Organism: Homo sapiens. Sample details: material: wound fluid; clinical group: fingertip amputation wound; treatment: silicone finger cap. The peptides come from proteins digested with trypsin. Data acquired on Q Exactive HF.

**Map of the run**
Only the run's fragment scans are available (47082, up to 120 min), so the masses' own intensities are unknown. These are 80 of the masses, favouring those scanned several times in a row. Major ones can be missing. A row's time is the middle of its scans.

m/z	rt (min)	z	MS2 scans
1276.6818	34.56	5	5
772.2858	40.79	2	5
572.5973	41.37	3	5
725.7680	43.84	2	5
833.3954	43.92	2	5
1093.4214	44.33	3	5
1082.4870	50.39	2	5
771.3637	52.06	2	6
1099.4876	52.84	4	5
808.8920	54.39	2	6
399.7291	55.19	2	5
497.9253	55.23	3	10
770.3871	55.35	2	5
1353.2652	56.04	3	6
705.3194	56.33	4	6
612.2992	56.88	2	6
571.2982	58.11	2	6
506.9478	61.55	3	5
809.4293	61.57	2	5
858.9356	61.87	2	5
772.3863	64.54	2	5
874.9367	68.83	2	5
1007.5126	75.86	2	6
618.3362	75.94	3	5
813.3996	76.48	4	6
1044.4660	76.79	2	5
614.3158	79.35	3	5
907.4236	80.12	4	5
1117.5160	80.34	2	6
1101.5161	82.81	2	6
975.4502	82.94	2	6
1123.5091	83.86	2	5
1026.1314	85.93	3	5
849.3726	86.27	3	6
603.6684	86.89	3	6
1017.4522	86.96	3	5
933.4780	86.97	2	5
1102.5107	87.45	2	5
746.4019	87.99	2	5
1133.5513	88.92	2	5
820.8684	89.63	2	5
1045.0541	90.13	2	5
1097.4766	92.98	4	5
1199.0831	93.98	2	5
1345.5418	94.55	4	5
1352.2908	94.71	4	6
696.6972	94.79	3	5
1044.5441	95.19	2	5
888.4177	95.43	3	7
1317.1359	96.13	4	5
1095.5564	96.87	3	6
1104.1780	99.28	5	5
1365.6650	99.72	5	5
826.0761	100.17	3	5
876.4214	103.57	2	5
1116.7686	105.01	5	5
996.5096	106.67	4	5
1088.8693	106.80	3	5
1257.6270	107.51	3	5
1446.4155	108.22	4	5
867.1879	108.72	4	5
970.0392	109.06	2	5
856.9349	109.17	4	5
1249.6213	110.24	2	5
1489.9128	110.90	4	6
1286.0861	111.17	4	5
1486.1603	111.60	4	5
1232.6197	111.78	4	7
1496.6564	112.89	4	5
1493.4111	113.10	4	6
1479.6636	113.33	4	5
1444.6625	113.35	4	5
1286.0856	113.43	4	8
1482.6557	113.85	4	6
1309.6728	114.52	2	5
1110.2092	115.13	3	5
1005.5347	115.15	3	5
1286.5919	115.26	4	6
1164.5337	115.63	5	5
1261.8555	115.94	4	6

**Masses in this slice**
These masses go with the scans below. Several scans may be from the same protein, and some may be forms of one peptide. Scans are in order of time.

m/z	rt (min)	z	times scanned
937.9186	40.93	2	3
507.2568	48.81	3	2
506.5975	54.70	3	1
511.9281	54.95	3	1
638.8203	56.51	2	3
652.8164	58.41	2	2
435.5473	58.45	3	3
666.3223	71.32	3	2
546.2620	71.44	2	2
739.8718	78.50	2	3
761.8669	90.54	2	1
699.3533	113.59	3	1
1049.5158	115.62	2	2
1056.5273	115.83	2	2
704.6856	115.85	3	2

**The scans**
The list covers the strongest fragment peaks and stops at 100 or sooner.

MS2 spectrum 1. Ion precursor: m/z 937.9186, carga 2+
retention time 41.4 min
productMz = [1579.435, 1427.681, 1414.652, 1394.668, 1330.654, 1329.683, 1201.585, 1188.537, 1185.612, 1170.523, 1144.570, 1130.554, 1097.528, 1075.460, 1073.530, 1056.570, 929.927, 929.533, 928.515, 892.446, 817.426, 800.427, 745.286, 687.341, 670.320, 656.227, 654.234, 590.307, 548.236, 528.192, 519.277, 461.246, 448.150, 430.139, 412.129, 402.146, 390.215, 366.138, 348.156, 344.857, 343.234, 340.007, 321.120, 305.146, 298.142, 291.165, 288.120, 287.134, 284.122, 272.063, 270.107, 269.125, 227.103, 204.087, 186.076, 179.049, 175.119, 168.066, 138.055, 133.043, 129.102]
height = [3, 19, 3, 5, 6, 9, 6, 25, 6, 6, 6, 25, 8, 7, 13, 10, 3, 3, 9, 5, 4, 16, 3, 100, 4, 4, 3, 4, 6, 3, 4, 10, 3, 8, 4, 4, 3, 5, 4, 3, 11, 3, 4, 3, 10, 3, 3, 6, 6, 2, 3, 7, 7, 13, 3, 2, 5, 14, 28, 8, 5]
Assigned peaks: {"y3 +PVK": 343.234, "y6 +EC[Carbamidomethyl]K[Carbamidomethyl]": 817.426, "y9 +PTD": 1130.554, "y10 +A": 1201.585, "y11 +E": 1330.654, "y12 +P": 1427.681, "b3 +EGT": 288.120, "b4 +C[Carbamidomethyl]": 448.150, "b7 +PEA": 745.286, "y1-H2O": 129.102, "b3-H2O": 270.107, "b4-H2O": 430.139, "b6-H2O": 656.227, "Imm-C(cam)": 133.043}
Best candidate: EGTC[Carbamidomethyl]PEAPTDEC[Carbamidomethyl]K[Carbamidomethyl]PVK [very low, 25%]; EGTC[Carbamidomethyl]PEAPTDE[Carbamidomethyl]C[Carbamidomethyl]KPVK [very low, 15%]
Too few site-determining ions to place the modification firmly.
Protein: Serotransferrin (TF, P02787), if the peptide is right

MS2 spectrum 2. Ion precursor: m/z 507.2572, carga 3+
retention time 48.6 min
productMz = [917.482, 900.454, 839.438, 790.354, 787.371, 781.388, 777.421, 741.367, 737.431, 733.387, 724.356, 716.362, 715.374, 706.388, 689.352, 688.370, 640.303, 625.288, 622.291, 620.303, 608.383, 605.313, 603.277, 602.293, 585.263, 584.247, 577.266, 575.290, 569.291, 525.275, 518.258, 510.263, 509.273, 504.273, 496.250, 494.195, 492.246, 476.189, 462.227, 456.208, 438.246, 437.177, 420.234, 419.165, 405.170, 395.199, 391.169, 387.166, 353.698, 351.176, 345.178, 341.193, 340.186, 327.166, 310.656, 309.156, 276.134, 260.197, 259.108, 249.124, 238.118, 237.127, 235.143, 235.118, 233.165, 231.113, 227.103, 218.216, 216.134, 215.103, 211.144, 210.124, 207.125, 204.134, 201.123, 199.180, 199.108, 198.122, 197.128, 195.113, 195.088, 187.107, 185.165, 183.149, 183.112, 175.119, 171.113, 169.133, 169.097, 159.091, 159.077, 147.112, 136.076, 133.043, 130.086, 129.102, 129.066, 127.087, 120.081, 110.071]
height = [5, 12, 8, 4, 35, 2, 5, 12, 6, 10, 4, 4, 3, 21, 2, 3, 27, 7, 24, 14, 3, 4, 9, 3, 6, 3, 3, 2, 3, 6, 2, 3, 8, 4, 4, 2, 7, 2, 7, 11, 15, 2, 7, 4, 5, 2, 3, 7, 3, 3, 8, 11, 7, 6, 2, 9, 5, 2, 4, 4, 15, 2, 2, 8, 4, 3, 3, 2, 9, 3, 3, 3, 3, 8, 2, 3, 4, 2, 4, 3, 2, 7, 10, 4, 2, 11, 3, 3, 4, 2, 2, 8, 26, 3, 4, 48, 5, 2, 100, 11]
Assigned peaks: {"y1 +K": 147.112, "y2 +G": 204.134, "y3 +H": 341.193, "y4 +P": 438.246, "y5 +S": 525.275, "y6 +S[Formyl]": 640.303, "y7 +F": 787.371, "y8 +L": 900.454, "b2 +SK": 216.134, "b3 +E": 345.178, "b4 +F": 492.246, "b5 +Q": 620.303, "b5(2+)": 310.656, "b6 +L": 733.387, "y1-H2O": 129.102, "y1-NH3": 130.086, "y2-NH3": 187.107, "y4-H2O": 420.234, "y6-H2O": 622.291, "b2-H2O": 198.122, "b2-NH3": 199.108, "b3-H2O": 327.166, "b5-H2O": 602.293, "b5-NH3": 603.277, "b6-H2O": 715.374, "b6-NH3": 716.362, "internal HG": 195.088, "internal PH-CO": 207.125, "internal PH": 235.118, "internal FQ": 276.134, "internal S[Formyl]SPH": 437.177, "internal EFQL": 518.258, "Imm-H": 110.071, "Imm-F": 120.081}
Best candidate: SKEFQLFS[Formyl]SPHGK [fairly high, 85%]
Protein: Serotransferrin (TF, P02787)

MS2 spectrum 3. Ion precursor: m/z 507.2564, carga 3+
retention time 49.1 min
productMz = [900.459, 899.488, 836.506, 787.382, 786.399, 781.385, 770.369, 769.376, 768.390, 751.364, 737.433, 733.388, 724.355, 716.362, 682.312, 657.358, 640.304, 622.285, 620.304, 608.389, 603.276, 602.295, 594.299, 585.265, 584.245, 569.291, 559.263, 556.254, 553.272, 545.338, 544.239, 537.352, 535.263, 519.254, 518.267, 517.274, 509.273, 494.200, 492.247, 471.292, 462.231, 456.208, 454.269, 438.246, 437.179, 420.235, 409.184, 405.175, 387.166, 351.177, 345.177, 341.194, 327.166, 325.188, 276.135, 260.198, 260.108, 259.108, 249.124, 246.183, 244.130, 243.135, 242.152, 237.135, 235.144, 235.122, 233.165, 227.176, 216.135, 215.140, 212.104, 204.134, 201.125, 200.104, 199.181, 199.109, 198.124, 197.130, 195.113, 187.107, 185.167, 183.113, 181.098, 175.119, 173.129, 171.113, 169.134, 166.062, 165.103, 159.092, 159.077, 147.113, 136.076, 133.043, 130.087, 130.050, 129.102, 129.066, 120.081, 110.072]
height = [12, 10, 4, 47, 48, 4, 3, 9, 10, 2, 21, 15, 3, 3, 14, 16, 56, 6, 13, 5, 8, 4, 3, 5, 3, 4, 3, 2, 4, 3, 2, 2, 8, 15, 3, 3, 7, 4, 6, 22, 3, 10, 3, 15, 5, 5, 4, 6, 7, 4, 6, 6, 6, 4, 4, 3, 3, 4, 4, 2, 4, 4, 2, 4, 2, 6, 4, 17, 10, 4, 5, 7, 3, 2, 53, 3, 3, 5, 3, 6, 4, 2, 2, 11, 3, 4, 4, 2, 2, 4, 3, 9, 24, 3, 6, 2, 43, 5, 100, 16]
Same precursor as scan 2. A modification may sit on another residue here, which would move the fragments between the two sites. The peaks in common include scan 2's b5, b6, y1, y2, y3, y4, y6 and y8.
Assigned peaks: {"y1 +K": 147.113, "y2 +G": 204.134, "y3 +H": 341.194, "y4 +P": 438.246, "y5 +S[Formyl]": 553.272, "y6 +S": 640.304, "y8 +LF": 900.459, "b2 +SK": 216.135, "b3 +E": 345.177, "b4 +F": 492.247, "b5 +Q": 620.304, "b6 +L": 733.388, "y1-H2O": 129.102, "y1-NH3": 130.087, "y2-NH3": 187.107, "y4-H2O": 420.235, "y5-H2O": 535.263, "b2-H2O": 198.124, "b2-NH3": 199.109, "b3-H2O": 327.166, "b5-H2O": 602.295, "b5-NH3": 603.276, "b6-NH3": 716.362, "internal QL": 242.152, "internal FQ": 276.135, "internal EFQ-H2O": 387.166, "internal EFQ": 405.175, "internal SS[Formyl]PH": 437.179, "Imm-H": 110.072, "Imm-F": 120.081}
Best candidate: SKEFQLFSS[Formyl]PHGK [fairly high, 90%]
Protein: Serotransferrin (TF, P02787)

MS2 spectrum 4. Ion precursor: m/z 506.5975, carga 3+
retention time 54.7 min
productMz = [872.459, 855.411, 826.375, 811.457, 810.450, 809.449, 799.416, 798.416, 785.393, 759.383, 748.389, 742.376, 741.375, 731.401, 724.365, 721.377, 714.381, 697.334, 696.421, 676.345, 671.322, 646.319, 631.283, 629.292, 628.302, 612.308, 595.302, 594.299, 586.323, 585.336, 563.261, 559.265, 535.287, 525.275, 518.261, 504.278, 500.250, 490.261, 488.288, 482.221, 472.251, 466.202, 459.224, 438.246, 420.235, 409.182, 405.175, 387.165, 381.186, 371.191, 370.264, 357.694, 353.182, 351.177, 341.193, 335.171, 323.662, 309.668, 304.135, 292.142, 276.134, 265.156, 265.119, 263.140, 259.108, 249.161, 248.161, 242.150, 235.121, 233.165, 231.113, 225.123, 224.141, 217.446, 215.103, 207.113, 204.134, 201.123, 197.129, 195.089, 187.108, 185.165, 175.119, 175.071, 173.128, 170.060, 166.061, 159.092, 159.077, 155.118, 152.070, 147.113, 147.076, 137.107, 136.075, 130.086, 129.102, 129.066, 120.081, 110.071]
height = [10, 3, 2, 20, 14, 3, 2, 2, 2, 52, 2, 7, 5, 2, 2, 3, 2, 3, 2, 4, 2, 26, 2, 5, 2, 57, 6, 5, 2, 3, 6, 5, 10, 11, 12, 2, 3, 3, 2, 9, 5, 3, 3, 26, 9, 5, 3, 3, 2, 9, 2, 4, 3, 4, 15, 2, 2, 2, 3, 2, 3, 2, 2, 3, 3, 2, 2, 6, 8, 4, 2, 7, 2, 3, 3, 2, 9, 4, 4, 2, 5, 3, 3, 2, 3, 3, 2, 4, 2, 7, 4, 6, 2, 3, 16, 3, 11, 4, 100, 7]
Compared with scan 3, the neutral mass is about 1.98 Da lighter. The peaks in common include that scan's y1, y2, y3 and y4.
Assigned peaks: {"y1 +K": 147.113, "y2 +G": 204.134, "y3 +H": 341.193, "y4 +P": 438.246, "y5 +S": 525.275, "y5(2+)": 263.140, "y6 +S": 612.308, "y7 +F": 759.383, "y8 +L": 872.459, "b2 +[Delta:H(2)C(2)]-SK": 242.150, "b3 +E": 371.191, "b4 +F": 518.261, "b5 +Q": 646.319, "b5(2+)": 323.662, "y1-H2O": 129.102, "y1-NH3": 130.086, "y2-NH3": 187.108, "y4-H2O": 420.235, "y6-H2O": 594.299, "b2-H2O": 224.141, "b2-NH3": 225.123, "b3-H2O": 353.182, "b4-H2O": 500.250, "b5-H2O": 628.302, "b5-NH3": 629.292, "b6-NH3": 742.376, "internal SS-CO": 147.076, "internal SS": 175.071, "internal HG": 195.089, "internal PH": 235.121, "internal FQ": 276.134, "internal PHG": 292.142, "internal EFQ-H2O": 387.165, "internal EFQ": 405.175, "internal SSPH": 409.182, "Imm-H": 110.071, "Imm-F": 120.081}
Best candidate: [Delta:H(2)C(2)]-SKEFQLFSSPHGK [fairly high, 90%]
Protein: Serotransferrin (TF, P02787)

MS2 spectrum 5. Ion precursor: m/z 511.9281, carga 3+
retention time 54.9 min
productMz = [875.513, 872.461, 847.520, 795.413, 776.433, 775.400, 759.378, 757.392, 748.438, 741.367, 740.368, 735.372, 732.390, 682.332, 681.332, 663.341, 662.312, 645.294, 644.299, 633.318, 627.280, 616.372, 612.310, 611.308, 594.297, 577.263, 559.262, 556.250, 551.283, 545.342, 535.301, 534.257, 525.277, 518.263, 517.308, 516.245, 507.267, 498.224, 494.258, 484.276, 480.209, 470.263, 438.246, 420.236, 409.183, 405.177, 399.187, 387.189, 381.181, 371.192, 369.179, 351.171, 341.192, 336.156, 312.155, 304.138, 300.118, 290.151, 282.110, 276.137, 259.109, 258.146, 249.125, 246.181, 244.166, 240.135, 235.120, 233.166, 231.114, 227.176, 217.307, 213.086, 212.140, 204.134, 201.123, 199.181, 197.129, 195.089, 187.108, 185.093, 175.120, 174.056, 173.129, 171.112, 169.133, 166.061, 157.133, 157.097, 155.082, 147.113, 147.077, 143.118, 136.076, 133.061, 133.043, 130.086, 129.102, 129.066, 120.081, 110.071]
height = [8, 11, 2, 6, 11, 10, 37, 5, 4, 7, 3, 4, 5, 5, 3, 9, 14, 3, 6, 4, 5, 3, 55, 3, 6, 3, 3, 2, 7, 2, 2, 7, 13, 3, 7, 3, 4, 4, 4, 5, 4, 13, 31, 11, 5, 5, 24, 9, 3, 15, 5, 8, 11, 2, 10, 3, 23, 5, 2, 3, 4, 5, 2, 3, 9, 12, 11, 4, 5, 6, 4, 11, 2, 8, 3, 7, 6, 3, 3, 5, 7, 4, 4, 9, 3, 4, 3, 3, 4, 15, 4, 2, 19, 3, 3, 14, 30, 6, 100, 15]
Relative to scan 2, the neutral mass is about 14.01 Da heavier. Shared peaks include that scan's y1, y2, y3, y4 and y5.
Assigned peaks: {"y1 +K": 147.113, "y2 +G": 204.134, "y3 +H": 341.192, "y4 +P": 438.246, "y5 +S": 525.277, "y6 +S": 612.310, "y7 +F": 759.378, "y8 +L": 872.461, "b2 +[Acetyl]-SK": 258.146, "b3 +E": 387.189, "b4 +F": 534.257, "b5 +Q": 662.312, "b6 +L": 775.400, "y1-H2O": 129.102, "y1-NH3": 130.086, "y2-NH3": 187.108, "y4-H2O": 420.236, "y5-H2O": 507.267, "y6-H2O": 594.297, "y7-H2O": 741.367, "y7-H2O(2+)": 371.192, "b2-H2O": 240.135, "b3-H2O": 369.179, "b3-H2O(2+)": 185.093, "b4-H2O": 516.245, "b5-H2O": 644.299, "b5-NH3": 645.294, "b6-H2O": 757.392, "internal HG": 195.089, "internal PH": 235.120, "internal FQ": 276.137, "internal EFQ": 405.177, "internal SSPH": 409.183, "internal EFQL": 518.263, "Imm-H": 110.071, "Imm-F": 120.081}
Best candidate: [Acetyl]-SKEFQLFSSPHGK [fairly high, 90%]
Protein: Serotransferrin (TF, P02787)

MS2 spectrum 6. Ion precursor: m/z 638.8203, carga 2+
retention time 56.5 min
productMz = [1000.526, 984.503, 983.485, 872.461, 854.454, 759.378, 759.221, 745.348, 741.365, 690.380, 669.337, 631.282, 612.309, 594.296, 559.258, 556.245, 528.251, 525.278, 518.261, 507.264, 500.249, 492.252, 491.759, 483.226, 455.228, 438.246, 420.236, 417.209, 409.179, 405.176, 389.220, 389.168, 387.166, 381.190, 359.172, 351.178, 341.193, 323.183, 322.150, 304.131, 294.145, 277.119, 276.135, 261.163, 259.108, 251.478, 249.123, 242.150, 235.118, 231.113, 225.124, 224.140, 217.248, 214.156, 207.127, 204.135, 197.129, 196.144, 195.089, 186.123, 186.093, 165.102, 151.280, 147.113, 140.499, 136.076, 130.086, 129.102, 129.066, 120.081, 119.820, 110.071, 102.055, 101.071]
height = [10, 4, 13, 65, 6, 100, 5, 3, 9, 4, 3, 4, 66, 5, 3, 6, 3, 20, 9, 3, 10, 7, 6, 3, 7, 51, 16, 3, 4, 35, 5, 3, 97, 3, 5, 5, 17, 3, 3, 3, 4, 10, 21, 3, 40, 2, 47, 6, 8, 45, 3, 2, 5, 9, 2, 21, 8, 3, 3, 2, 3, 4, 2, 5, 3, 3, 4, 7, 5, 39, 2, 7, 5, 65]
Against scan 4, this peptide measures about 241.14 Da lighter. The peaks in common include scan 4's y1, y2, y3, y4, y5, y6, y7 and y8. Moved by the same mass: that scan's b4 to 277.119 (b2 here), b5 to 405.176 (b3 here).
Assigned peaks: {"y1 +K": 147.113, "y2 +G": 204.135, "y3 +H": 341.193, "y4 +P": 438.246, "y5 +S": 525.278, "y6 +S": 612.309, "y7 +F": 759.378, "y8 +L": 872.461, "y9 +Q": 1000.526, "b2 +EF": 277.119, "b3 +Q": 405.176, "b4 +L": 518.261, "y1-H2O": 129.102, "y1-NH3": 130.086, "y2-H2O": 186.123, "y3-H2O": 323.183, "y4-H2O": 420.236, "y5-H2O": 507.264, "y6-H2O": 594.296, "y7-H2O": 741.365, "y8-H2O": 854.454, "y9-NH3": 983.485, "y9-H2O(2+)": 491.759, "y9-NH3(2+)": 492.252, "b2-H2O": 259.108, "b3-H2O": 387.166, "b4-H2O": 500.249, "b9-H2O(2+)": 528.251, "a1": 102.055, "a2": 249.123, "internal HG": 195.089, "internal QL-CO": 214.156, "internal PH": 235.118, "internal QL": 242.150, "internal FQ": 276.135, "internal SPH": 322.150, "internal FQL": 389.220, "Imm-Q": 101.071, "Imm-H": 110.071, "Imm-F": 120.081}
Best candidate: EFQLFSSPHGK [high, 99%]
Protein: Serotransferrin (TF, P02787)

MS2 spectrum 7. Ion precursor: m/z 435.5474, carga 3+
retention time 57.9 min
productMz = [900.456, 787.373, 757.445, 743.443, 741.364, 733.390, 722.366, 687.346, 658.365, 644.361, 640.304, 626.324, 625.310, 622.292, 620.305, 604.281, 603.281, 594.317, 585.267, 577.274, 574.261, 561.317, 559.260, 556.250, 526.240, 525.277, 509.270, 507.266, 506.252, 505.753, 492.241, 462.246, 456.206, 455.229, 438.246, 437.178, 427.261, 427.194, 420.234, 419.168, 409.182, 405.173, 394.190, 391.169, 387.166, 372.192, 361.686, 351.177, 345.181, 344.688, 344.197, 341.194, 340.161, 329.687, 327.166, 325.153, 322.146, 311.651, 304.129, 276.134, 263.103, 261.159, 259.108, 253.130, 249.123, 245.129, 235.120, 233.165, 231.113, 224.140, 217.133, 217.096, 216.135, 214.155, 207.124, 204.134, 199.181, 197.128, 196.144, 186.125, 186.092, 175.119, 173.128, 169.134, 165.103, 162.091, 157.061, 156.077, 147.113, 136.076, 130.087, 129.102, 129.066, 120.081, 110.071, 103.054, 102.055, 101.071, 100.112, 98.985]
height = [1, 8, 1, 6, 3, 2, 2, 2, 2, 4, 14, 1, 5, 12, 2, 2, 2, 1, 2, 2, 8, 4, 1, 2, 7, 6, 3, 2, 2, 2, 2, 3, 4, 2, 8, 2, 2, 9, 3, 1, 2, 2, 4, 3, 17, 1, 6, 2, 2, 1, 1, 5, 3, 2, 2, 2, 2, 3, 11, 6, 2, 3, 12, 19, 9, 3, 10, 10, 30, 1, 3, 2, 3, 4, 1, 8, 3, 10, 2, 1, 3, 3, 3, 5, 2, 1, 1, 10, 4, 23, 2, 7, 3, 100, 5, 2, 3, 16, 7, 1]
Relative to scan 6, this peptide measures about 27.99 Da heavier. The peaks in common include scan 6's b3, y1, y2, y3, y4 and y5. Moved by the same mass: scan 6's y6 to 640.304, y7 to 787.373, y8 to 900.456.
Assigned peaks: {"y1 +K": 147.113, "y2 +G": 204.134, "y3 +H": 341.194, "y4 +P": 438.246, "y5 +S": 525.277, "y6 +S[Formyl]": 640.304, "y7 +F": 787.373, "y7(2+)": 394.190, "y8 +L": 900.456, "b3 +EFQ": 405.173, "y1-H2O": 129.102, "y1-NH3": 130.087, "y2-H2O": 186.125, "y4-H2O": 420.234, "y5-H2O": 507.266, "y6-H2O": 622.292, "y6-H2O(2+)": 311.651, "y9-H2O(2+)": 505.753, "y9-NH3(2+)": 506.252, "b2-H2O": 259.108, "b3-H2O": 387.166, "a1": 102.055, "a2": 249.123, "internal PH-CO": 207.124, "internal LF-CO": 233.165, "internal PH": 235.120, "internal LF": 261.159, "internal FS[Formyl]": 263.103, "internal FQ": 276.134, "internal S[Formyl]SPH": 437.178, "Imm-Q": 101.071, "Imm-H": 110.071, "Imm-F": 120.081}
Best candidate: EFQLFS[Formyl]SPHGK [fairly high, 90%]
Protein: Serotransferrin (TF, P02787)

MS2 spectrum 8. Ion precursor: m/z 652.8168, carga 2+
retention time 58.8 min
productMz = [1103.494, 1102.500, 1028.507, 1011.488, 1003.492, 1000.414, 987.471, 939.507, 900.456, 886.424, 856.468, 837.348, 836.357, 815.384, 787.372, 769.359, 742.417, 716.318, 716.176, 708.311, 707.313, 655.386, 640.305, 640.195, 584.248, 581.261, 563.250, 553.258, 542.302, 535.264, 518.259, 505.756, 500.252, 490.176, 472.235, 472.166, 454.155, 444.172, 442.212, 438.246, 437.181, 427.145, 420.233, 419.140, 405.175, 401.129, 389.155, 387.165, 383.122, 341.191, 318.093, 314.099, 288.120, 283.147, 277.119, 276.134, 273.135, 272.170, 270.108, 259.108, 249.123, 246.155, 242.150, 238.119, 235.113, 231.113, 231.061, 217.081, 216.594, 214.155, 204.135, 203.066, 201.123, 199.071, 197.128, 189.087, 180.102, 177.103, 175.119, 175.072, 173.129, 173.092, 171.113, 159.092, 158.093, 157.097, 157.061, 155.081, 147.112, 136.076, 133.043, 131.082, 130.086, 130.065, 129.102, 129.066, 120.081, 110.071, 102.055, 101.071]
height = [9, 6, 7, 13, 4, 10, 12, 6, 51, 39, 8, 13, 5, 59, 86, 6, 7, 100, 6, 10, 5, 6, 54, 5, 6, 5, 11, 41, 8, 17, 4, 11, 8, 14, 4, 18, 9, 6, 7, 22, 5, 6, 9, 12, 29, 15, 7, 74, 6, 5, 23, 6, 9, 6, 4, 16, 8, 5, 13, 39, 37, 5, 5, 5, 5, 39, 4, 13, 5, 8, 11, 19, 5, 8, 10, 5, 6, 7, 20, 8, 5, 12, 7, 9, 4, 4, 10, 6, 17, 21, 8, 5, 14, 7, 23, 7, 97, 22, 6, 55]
Same neutral mass as scan 7, at another charge. A modification may sit on another residue here, which would move the fragments between the two sites. The peaks in common include scan 7's b3, y1, y2, y3, y4, y6, y7 and y8.
Assigned peaks: {"y1 +K": 147.112, "y2 +G": 204.135, "y3 +H": 341.191, "y4 +P": 438.246, "y6 +SS[Formyl]": 640.305, "y7 +F": 787.372, "y8 +L": 900.456, "y9 +Q": 1028.507, "b2 +EF": 277.119, "b3 +Q": 405.175, "b4 +L": 518.259, "y1-H2O": 129.102, "y1-NH3": 130.086, "y4-H2O": 420.233, "y5-H2O": 535.264, "y7-H2O": 769.359, "y8-NH3(2+)": 442.212, "y9-NH3": 1011.488, "y9-H2O(2+)": 505.756, "b2-H2O": 259.108, "b3-H2O": 387.165, "b4-H2O": 500.252, "a1": 102.055, "a2": 249.123, "internal SS[Formyl]-CO": 175.072, "internal SS[Formyl]": 203.066, "internal QL-CO": 214.155, "internal QL": 242.150, "internal FQ": 276.134, "Imm-Q": 101.071, "Imm-H": 110.071, "Imm-F": 120.081}
Best candidate: EFQLFSS[Formyl]PHGK [low, 60%]; EFQLFS[Formyl]SPHGK [very low, 25%]
Too few site-determining ions to place the modification firmly.
Protein: Serotransferrin (TF, P02787)

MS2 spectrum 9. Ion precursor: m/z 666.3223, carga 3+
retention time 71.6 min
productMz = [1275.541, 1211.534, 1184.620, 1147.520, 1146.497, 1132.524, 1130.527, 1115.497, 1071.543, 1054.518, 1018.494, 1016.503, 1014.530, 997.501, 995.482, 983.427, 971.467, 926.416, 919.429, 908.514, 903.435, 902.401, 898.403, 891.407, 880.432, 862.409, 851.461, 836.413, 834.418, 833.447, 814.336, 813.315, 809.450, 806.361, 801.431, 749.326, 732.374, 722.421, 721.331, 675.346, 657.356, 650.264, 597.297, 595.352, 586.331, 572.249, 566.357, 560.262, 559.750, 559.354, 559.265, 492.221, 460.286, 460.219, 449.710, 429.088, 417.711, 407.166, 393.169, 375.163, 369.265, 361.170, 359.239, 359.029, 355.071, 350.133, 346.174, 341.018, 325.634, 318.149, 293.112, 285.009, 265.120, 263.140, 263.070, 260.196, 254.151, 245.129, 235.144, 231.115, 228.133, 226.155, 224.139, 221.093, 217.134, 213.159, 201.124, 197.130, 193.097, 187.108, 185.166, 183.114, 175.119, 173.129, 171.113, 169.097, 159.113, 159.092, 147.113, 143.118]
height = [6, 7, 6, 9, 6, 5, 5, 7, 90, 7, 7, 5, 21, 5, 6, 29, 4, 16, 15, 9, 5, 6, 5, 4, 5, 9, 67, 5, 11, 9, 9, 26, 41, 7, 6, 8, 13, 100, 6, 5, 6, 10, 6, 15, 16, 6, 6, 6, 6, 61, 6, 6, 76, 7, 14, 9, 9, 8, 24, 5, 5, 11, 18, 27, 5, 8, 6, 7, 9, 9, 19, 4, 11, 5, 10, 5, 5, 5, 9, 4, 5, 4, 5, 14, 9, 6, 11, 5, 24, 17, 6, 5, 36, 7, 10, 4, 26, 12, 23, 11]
Assigned peaks: {"y1 +R": 175.119, "y3 +AI": 359.239, "y4 +T": 460.286, "y5 +V": 559.354, "y6 +Y": 722.421, "y7 +E": 851.461, "y8 +Y": 1014.530, "y9 +G": 1071.543, "y10 +L": 1184.620, "b2 +M[Oxidation]D": 263.070, "b5 +AK[Carbamidomethyl]M": 650.264, "b5(2+)": 325.634, "b6 +Y": 813.315, "b6(2+)": 407.166, "b7 +L": 926.416, "b8 +G": 983.427, "b8(2+)": 492.221, "b9 +Y": 1146.497, "b10 +E": 1275.541, "y7-H2O": 833.447, "y8-NH3": 997.501, "y9-NH3": 1054.518, "b6-CH4SO": 749.326, "b7-CH4SO": 862.409, "b8-CH4SO": 919.429, "b10-CH4SO": 1211.534, "internal LG-CO": 143.118, "internal LG": 171.113, "internal VT-CO": 173.129, "internal VT-H2O": 183.114, "internal GY-CO": 193.097, "internal VT": 201.124, "internal GY": 221.093, "internal YV-CO": 235.144, "internal YV": 263.140, "internal YE-CO": 265.120, "internal YE": 293.112, "internal GYE": 350.133}
Best candidate: M[Oxidation]DAK[Carbamidomethyl]MYLGYEYVTAIR [low, 40%]; M[Oxidation]DAKM[Carbamidomethyl]YLGYEYVTAIR [very low, 20%]; MDAK[Carbamidomethyl]M[Oxidation]YLGYEYVTAIR [very low, 5%]
Too few site-determining ions to place the modification firmly.
Protein: Serotransferrin (TF, P02787), if the peptide is right

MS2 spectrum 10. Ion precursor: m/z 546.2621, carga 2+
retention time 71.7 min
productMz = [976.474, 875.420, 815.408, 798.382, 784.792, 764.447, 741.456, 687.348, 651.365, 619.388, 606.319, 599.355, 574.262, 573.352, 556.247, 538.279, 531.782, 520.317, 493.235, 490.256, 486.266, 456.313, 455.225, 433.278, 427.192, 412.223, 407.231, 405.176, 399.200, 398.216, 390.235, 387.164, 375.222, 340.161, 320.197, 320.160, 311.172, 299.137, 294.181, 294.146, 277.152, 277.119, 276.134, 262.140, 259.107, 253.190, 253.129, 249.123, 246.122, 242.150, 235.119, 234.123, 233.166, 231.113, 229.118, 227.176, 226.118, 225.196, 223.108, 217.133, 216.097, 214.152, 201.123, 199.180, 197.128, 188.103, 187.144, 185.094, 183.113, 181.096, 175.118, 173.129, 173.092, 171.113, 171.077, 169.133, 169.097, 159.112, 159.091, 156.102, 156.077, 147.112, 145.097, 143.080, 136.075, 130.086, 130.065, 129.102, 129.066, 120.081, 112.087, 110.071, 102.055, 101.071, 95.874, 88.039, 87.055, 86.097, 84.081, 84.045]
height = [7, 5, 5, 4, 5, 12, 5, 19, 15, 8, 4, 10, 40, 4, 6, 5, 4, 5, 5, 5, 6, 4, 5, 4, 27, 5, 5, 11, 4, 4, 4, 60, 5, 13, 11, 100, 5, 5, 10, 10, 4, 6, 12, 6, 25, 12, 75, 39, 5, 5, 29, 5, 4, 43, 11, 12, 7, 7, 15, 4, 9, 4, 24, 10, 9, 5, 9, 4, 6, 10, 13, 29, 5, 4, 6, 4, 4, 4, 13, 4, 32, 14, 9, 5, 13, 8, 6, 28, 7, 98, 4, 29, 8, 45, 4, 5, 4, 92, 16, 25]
Relative to scan 6, the neutral mass is about 185.12 Da lighter. The peaks in common include that scan's b2 and b3. Moved by the same mass: scan 6's y3 to 156.077 (y1 here), y4 to 253.129 (y2 here), y5 to 340.161 (y3 here), y6 to 427.192 (y4 here), y7 to 574.262 (y5 here).
Assigned peaks: {"y1 +H": 156.077, "y2 +P": 253.129, "y3 +S": 340.161, "y4 +S": 427.192, "y5 +F": 574.262, "y6 +L": 687.348, "y7 +Q": 815.408, "b2 +EF": 277.119, "b3 +Q": 405.176, "y2-H2O": 235.119, "y5-H2O": 556.247, "y7-NH3": 798.382, "y7-H2O(2+)": 399.200, "b2-H2O": 259.107, "b3-H2O": 387.164, "a1": 102.055, "a2": 249.123, "internal SP": 185.094, "internal QL": 242.150, "internal FQ": 276.134, "Imm-E-H2O": 84.045, "Imm-L/I": 86.097, "Imm-Q": 101.071, "Imm-H": 110.071, "Imm-F": 120.081}
Best candidate: EFQLFSSPH [high, 99%]
Protein: Serotransferrin (TF, P02787)

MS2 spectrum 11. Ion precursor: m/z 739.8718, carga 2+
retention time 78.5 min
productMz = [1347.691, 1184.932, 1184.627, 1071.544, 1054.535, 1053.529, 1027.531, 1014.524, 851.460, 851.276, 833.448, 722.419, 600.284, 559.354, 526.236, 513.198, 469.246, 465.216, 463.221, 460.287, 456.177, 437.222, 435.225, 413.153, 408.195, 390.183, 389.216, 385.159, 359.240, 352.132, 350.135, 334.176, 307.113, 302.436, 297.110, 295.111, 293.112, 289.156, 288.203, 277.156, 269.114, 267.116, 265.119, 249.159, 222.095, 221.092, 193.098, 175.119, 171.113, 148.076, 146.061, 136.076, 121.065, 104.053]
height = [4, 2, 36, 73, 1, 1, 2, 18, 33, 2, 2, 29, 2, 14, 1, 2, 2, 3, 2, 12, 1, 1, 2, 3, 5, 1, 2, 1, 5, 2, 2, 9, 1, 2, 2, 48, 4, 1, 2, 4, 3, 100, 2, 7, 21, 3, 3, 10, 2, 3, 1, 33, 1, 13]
Assigned peaks: {"y1 +R": 175.119, "y2 +I": 288.203, "y3 +A": 359.240, "y4 +T": 460.287, "y5 +V": 559.354, "y6 +Y": 722.419, "y7 +E": 851.460, "y8 +Y": 1014.524, "y9 +G": 1071.544, "y10 +L": 1184.627, "y11 +Y": 1347.691, "b2 +MY": 295.111, "b3 +L": 408.195, "b4 +G": 465.216, "y7-H2O": 833.448, "y9-H2O": 1053.529, "b3-H2O": 390.183, "a2": 267.116, "a4": 437.222, "internal LG": 171.113, "internal GY-CO": 193.098, "internal GY": 221.092, "internal YL-CO": 249.159, "internal YE-CO": 265.119, "internal YL": 277.156, "internal YE": 293.112, "internal YLG": 334.176, "internal GYE": 350.135, "internal YVTA": 435.225, "internal YEY": 456.177, "internal LGYE": 463.221, "internal GYEY": 513.198, "Imm-M": 104.053, "Imm-Y": 136.076, "y9-H2O+i": 1054.535}
Best candidate: MYLGYEYVTAIR [high, 99%]
Protein: Serotransferrin (TF, P02787)

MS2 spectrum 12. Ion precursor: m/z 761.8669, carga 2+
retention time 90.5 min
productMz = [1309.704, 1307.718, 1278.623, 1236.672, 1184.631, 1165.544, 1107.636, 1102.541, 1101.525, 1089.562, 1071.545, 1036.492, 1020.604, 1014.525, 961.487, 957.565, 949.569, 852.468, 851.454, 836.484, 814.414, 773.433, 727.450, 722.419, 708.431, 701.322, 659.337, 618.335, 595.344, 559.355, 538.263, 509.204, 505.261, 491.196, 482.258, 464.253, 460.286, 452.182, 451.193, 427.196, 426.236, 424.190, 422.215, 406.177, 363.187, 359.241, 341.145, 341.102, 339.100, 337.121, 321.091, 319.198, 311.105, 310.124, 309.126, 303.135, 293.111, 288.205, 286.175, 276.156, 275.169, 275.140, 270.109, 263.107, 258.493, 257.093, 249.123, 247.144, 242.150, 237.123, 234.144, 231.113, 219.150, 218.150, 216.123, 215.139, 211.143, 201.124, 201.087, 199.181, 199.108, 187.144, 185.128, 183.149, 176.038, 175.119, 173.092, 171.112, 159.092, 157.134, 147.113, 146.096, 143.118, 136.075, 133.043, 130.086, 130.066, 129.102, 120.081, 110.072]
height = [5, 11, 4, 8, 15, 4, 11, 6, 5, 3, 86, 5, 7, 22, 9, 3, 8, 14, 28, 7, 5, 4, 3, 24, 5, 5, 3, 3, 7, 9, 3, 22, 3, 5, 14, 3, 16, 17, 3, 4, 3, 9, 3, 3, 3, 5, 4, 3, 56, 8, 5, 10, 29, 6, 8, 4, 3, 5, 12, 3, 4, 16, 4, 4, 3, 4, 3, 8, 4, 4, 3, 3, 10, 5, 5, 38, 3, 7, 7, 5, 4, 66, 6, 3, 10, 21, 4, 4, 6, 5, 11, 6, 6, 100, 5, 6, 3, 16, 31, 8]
Compared with scan 11, the neutral mass is about 43.99 Da heavier. Recurring here: scan 11's y3, y4, y5, y6, y7, y8, y9 and y10. Moved by the same mass: scan 11's b2 to 339.100, b3 to 452.182, b4 to 509.204.
Assigned peaks: {"y1 +R": 175.119, "y2 +I": 288.205, "y3 +A": 359.241, "y4 +T": 460.286, "y5 +V": 559.355, "y6 +Y": 722.419, "y7 +E": 851.454, "y7(2+)": 426.236, "y8 +Y": 1014.525, "y9 +G": 1071.545, "y10 +L": 1184.631, "b1 +[Formyl]-M[Oxidation]": 176.038, "b2 +Y": 339.100, "b3 +L": 452.182, "b4 +G": 509.204, "b2-H2O": 321.091, "b4-H2O": 491.196, "a2": 311.105, "a3": 424.190, "internal LG-CO": 143.118, "internal AI-CO": 157.134, "internal LG": 171.112, "internal TA": 173.092, "internal AI": 185.128, "internal VT": 201.124, "internal TAI": 286.175, "internal YE": 293.111, "Imm-Y": 136.075}
Best candidate: [Formyl]-M[Oxidation]YLGYEYVTAIR [fairly high, 85%]
Protein: Serotransferrin (TF, P02787)

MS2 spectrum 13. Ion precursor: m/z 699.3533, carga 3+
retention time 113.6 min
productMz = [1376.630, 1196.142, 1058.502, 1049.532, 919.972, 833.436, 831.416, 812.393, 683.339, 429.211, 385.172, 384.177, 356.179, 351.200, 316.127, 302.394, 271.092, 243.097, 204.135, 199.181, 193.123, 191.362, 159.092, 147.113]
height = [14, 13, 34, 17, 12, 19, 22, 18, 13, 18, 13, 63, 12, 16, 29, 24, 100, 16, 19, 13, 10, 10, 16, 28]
Assigned peaks: {"y1 +K": 147.113, "y2 +G": 204.135, "y3 +F": 351.200, "y9": 1058.502, "b2 +[Delta:H(2)C(2)]-ED": 271.092, "b3 +L": 384.177, "b5 +IW": 683.339, "a2": 243.097, "a3": 356.179, "internal WE": 316.127, "internal IWE": 429.211, "Imm-W": 159.092}
Best candidate: [Delta:H(2)C(2)]-EDLIWELLNQAQEHFGK [fairly high, 90%]
Protein: Serotransferrin (TF, P02787)

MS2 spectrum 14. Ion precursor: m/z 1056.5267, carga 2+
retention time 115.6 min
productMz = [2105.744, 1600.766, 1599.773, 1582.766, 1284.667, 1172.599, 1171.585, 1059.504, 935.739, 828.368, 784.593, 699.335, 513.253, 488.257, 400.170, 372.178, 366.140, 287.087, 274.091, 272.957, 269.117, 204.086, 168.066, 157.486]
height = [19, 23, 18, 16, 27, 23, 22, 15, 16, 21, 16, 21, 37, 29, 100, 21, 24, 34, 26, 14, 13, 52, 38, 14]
Assigned peaks: {"y4": 488.257, "y10": 1171.585, "y11 +L": 1284.667, "y13 +WE": 1599.773, "b2 +[Acetyl]-ED": 287.087, "b3 +L": 400.170, "b4 +I": 513.253, "b5 +W": 699.335, "b6 +E": 828.368, "y13-NH3": 1582.766, "a3": 372.178, "y13+i": 1600.766}
Best candidate: [Acetyl]-EDLIWELLNQAQEHFGK [low, 40%]
Protein: Serotransferrin (TF, P02787), if the peptide is right

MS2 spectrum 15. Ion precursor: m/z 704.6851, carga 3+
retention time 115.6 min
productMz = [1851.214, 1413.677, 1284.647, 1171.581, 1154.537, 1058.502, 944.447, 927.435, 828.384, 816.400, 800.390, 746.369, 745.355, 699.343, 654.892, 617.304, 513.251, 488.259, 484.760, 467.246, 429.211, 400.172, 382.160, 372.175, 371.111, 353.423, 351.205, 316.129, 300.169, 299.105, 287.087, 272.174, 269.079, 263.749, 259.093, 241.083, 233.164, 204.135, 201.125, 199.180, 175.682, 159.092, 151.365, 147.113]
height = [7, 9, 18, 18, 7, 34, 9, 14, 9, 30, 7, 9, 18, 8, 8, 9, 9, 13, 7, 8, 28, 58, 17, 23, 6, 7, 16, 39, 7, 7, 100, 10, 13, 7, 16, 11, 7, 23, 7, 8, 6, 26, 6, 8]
Compared with scan 13, this peptide measures about 16.00 Da heavier. The peaks in common include that scan's y1, y2, y3 and y9. Shifted by that mass: that scan's b2 to 287.087, b3 to 400.172, b5 to 699.343.
Assigned peaks: {"y1 +K": 147.113, "y2 +G": 204.135, "y3 +F": 351.205, "y4 +H": 488.259, "y5 +E": 617.304, "y6 +Q": 745.355, "y7 +A": 816.400, "y8 +Q": 944.447, "y9 +N": 1058.502, "y10 +L": 1171.581, "y11 +L": 1284.647, "y13(2+) +WE": 800.390, "b2 +[Acetyl]-ED": 287.087, "b3 +L": 400.172, "b4 +I": 513.251, "b5 +W": 699.343, "b6 +E": 828.384, "y8-NH3": 927.435, "y10-NH3": 1154.537, "b2-H2O": 269.079, "b3-H2O": 382.160, "a2": 259.093, "a3": 372.175, "internal IW-CO": 272.174, "internal IW": 300.169, "internal WE": 316.129, "internal IWE": 429.211, "Imm-W": 159.092}
Best candidate: [Acetyl]-EDLIWELLNQAQEHFGK [fairly high, 90%]
Protein: Serotransferrin (TF, P02787)

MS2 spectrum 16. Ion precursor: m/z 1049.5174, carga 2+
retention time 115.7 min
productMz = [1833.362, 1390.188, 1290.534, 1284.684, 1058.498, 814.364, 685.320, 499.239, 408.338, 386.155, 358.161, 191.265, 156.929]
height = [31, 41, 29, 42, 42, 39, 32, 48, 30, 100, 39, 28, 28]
Assigned peaks: {"y9": 1058.498, "y11 +LL": 1284.684, "b3 +[Formyl]-EDL": 386.155, "b4 +I": 499.239, "b5 +W": 685.320, "b6 +E": 814.364, "a3": 358.161}
Best candidate: [Formyl]-EDLIWELLNQAQEHFGK [low, 40%]
Protein: Serotransferrin (TF, P02787), if the peptide is right

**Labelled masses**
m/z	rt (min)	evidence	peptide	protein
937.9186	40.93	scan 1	EGTC[Carbamidomethyl]PEAPTDEC[Carbamidomethyl]K[Carbamidomethyl]PVK (only a guess)	TF, if the peptide is right
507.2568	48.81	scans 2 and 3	SKEFQLFSS[Formyl]PHGK	TF
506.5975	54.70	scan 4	[Delta:H(2)C(2)]-SKEFQLFSSPHGK	TF
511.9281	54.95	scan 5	[Acetyl]-SKEFQLFSSPHGK	TF
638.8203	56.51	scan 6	EFQLFSSPHGK	TF
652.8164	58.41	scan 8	EFQLFSS[Formyl]PHGK (site uncertain)	TF
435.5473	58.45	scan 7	EFQLFS[Formyl]SPHGK	TF
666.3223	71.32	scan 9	M[Oxidation]DAK[Carbamidomethyl]MYLGYEYVTAIR (only a guess)	TF, if the peptide is right
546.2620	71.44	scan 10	EFQLFSSPH	TF
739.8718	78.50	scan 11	MYLGYEYVTAIR	TF
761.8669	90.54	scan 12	[Formyl]-M[Oxidation]YLGYEYVTAIR	TF
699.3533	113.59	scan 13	[Delta:H(2)C(2)]-EDLIWELLNQAQEHFGK	TF
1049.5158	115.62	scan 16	[Formyl]-EDLIWELLNQAQEHFGK (only a guess)	TF, if the peptide is right
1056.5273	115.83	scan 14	[Acetyl]-EDLIWELLNQAQEHFGK (only a guess)	TF, if the peptide is right
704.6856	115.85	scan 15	[Acetyl]-EDLIWELLNQAQEHFGK	TF

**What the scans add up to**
- Scans 2, 3, 4, 5, 6, 7, 8, 10, 11, 12, 13 and 15: 5 peptides of Serotransferrin (TF, P02787). These scans cover residues 279-295, 298-310 and 332-343 of its 698 residues. Scans 1, 9, 14 and 16 may belong here too.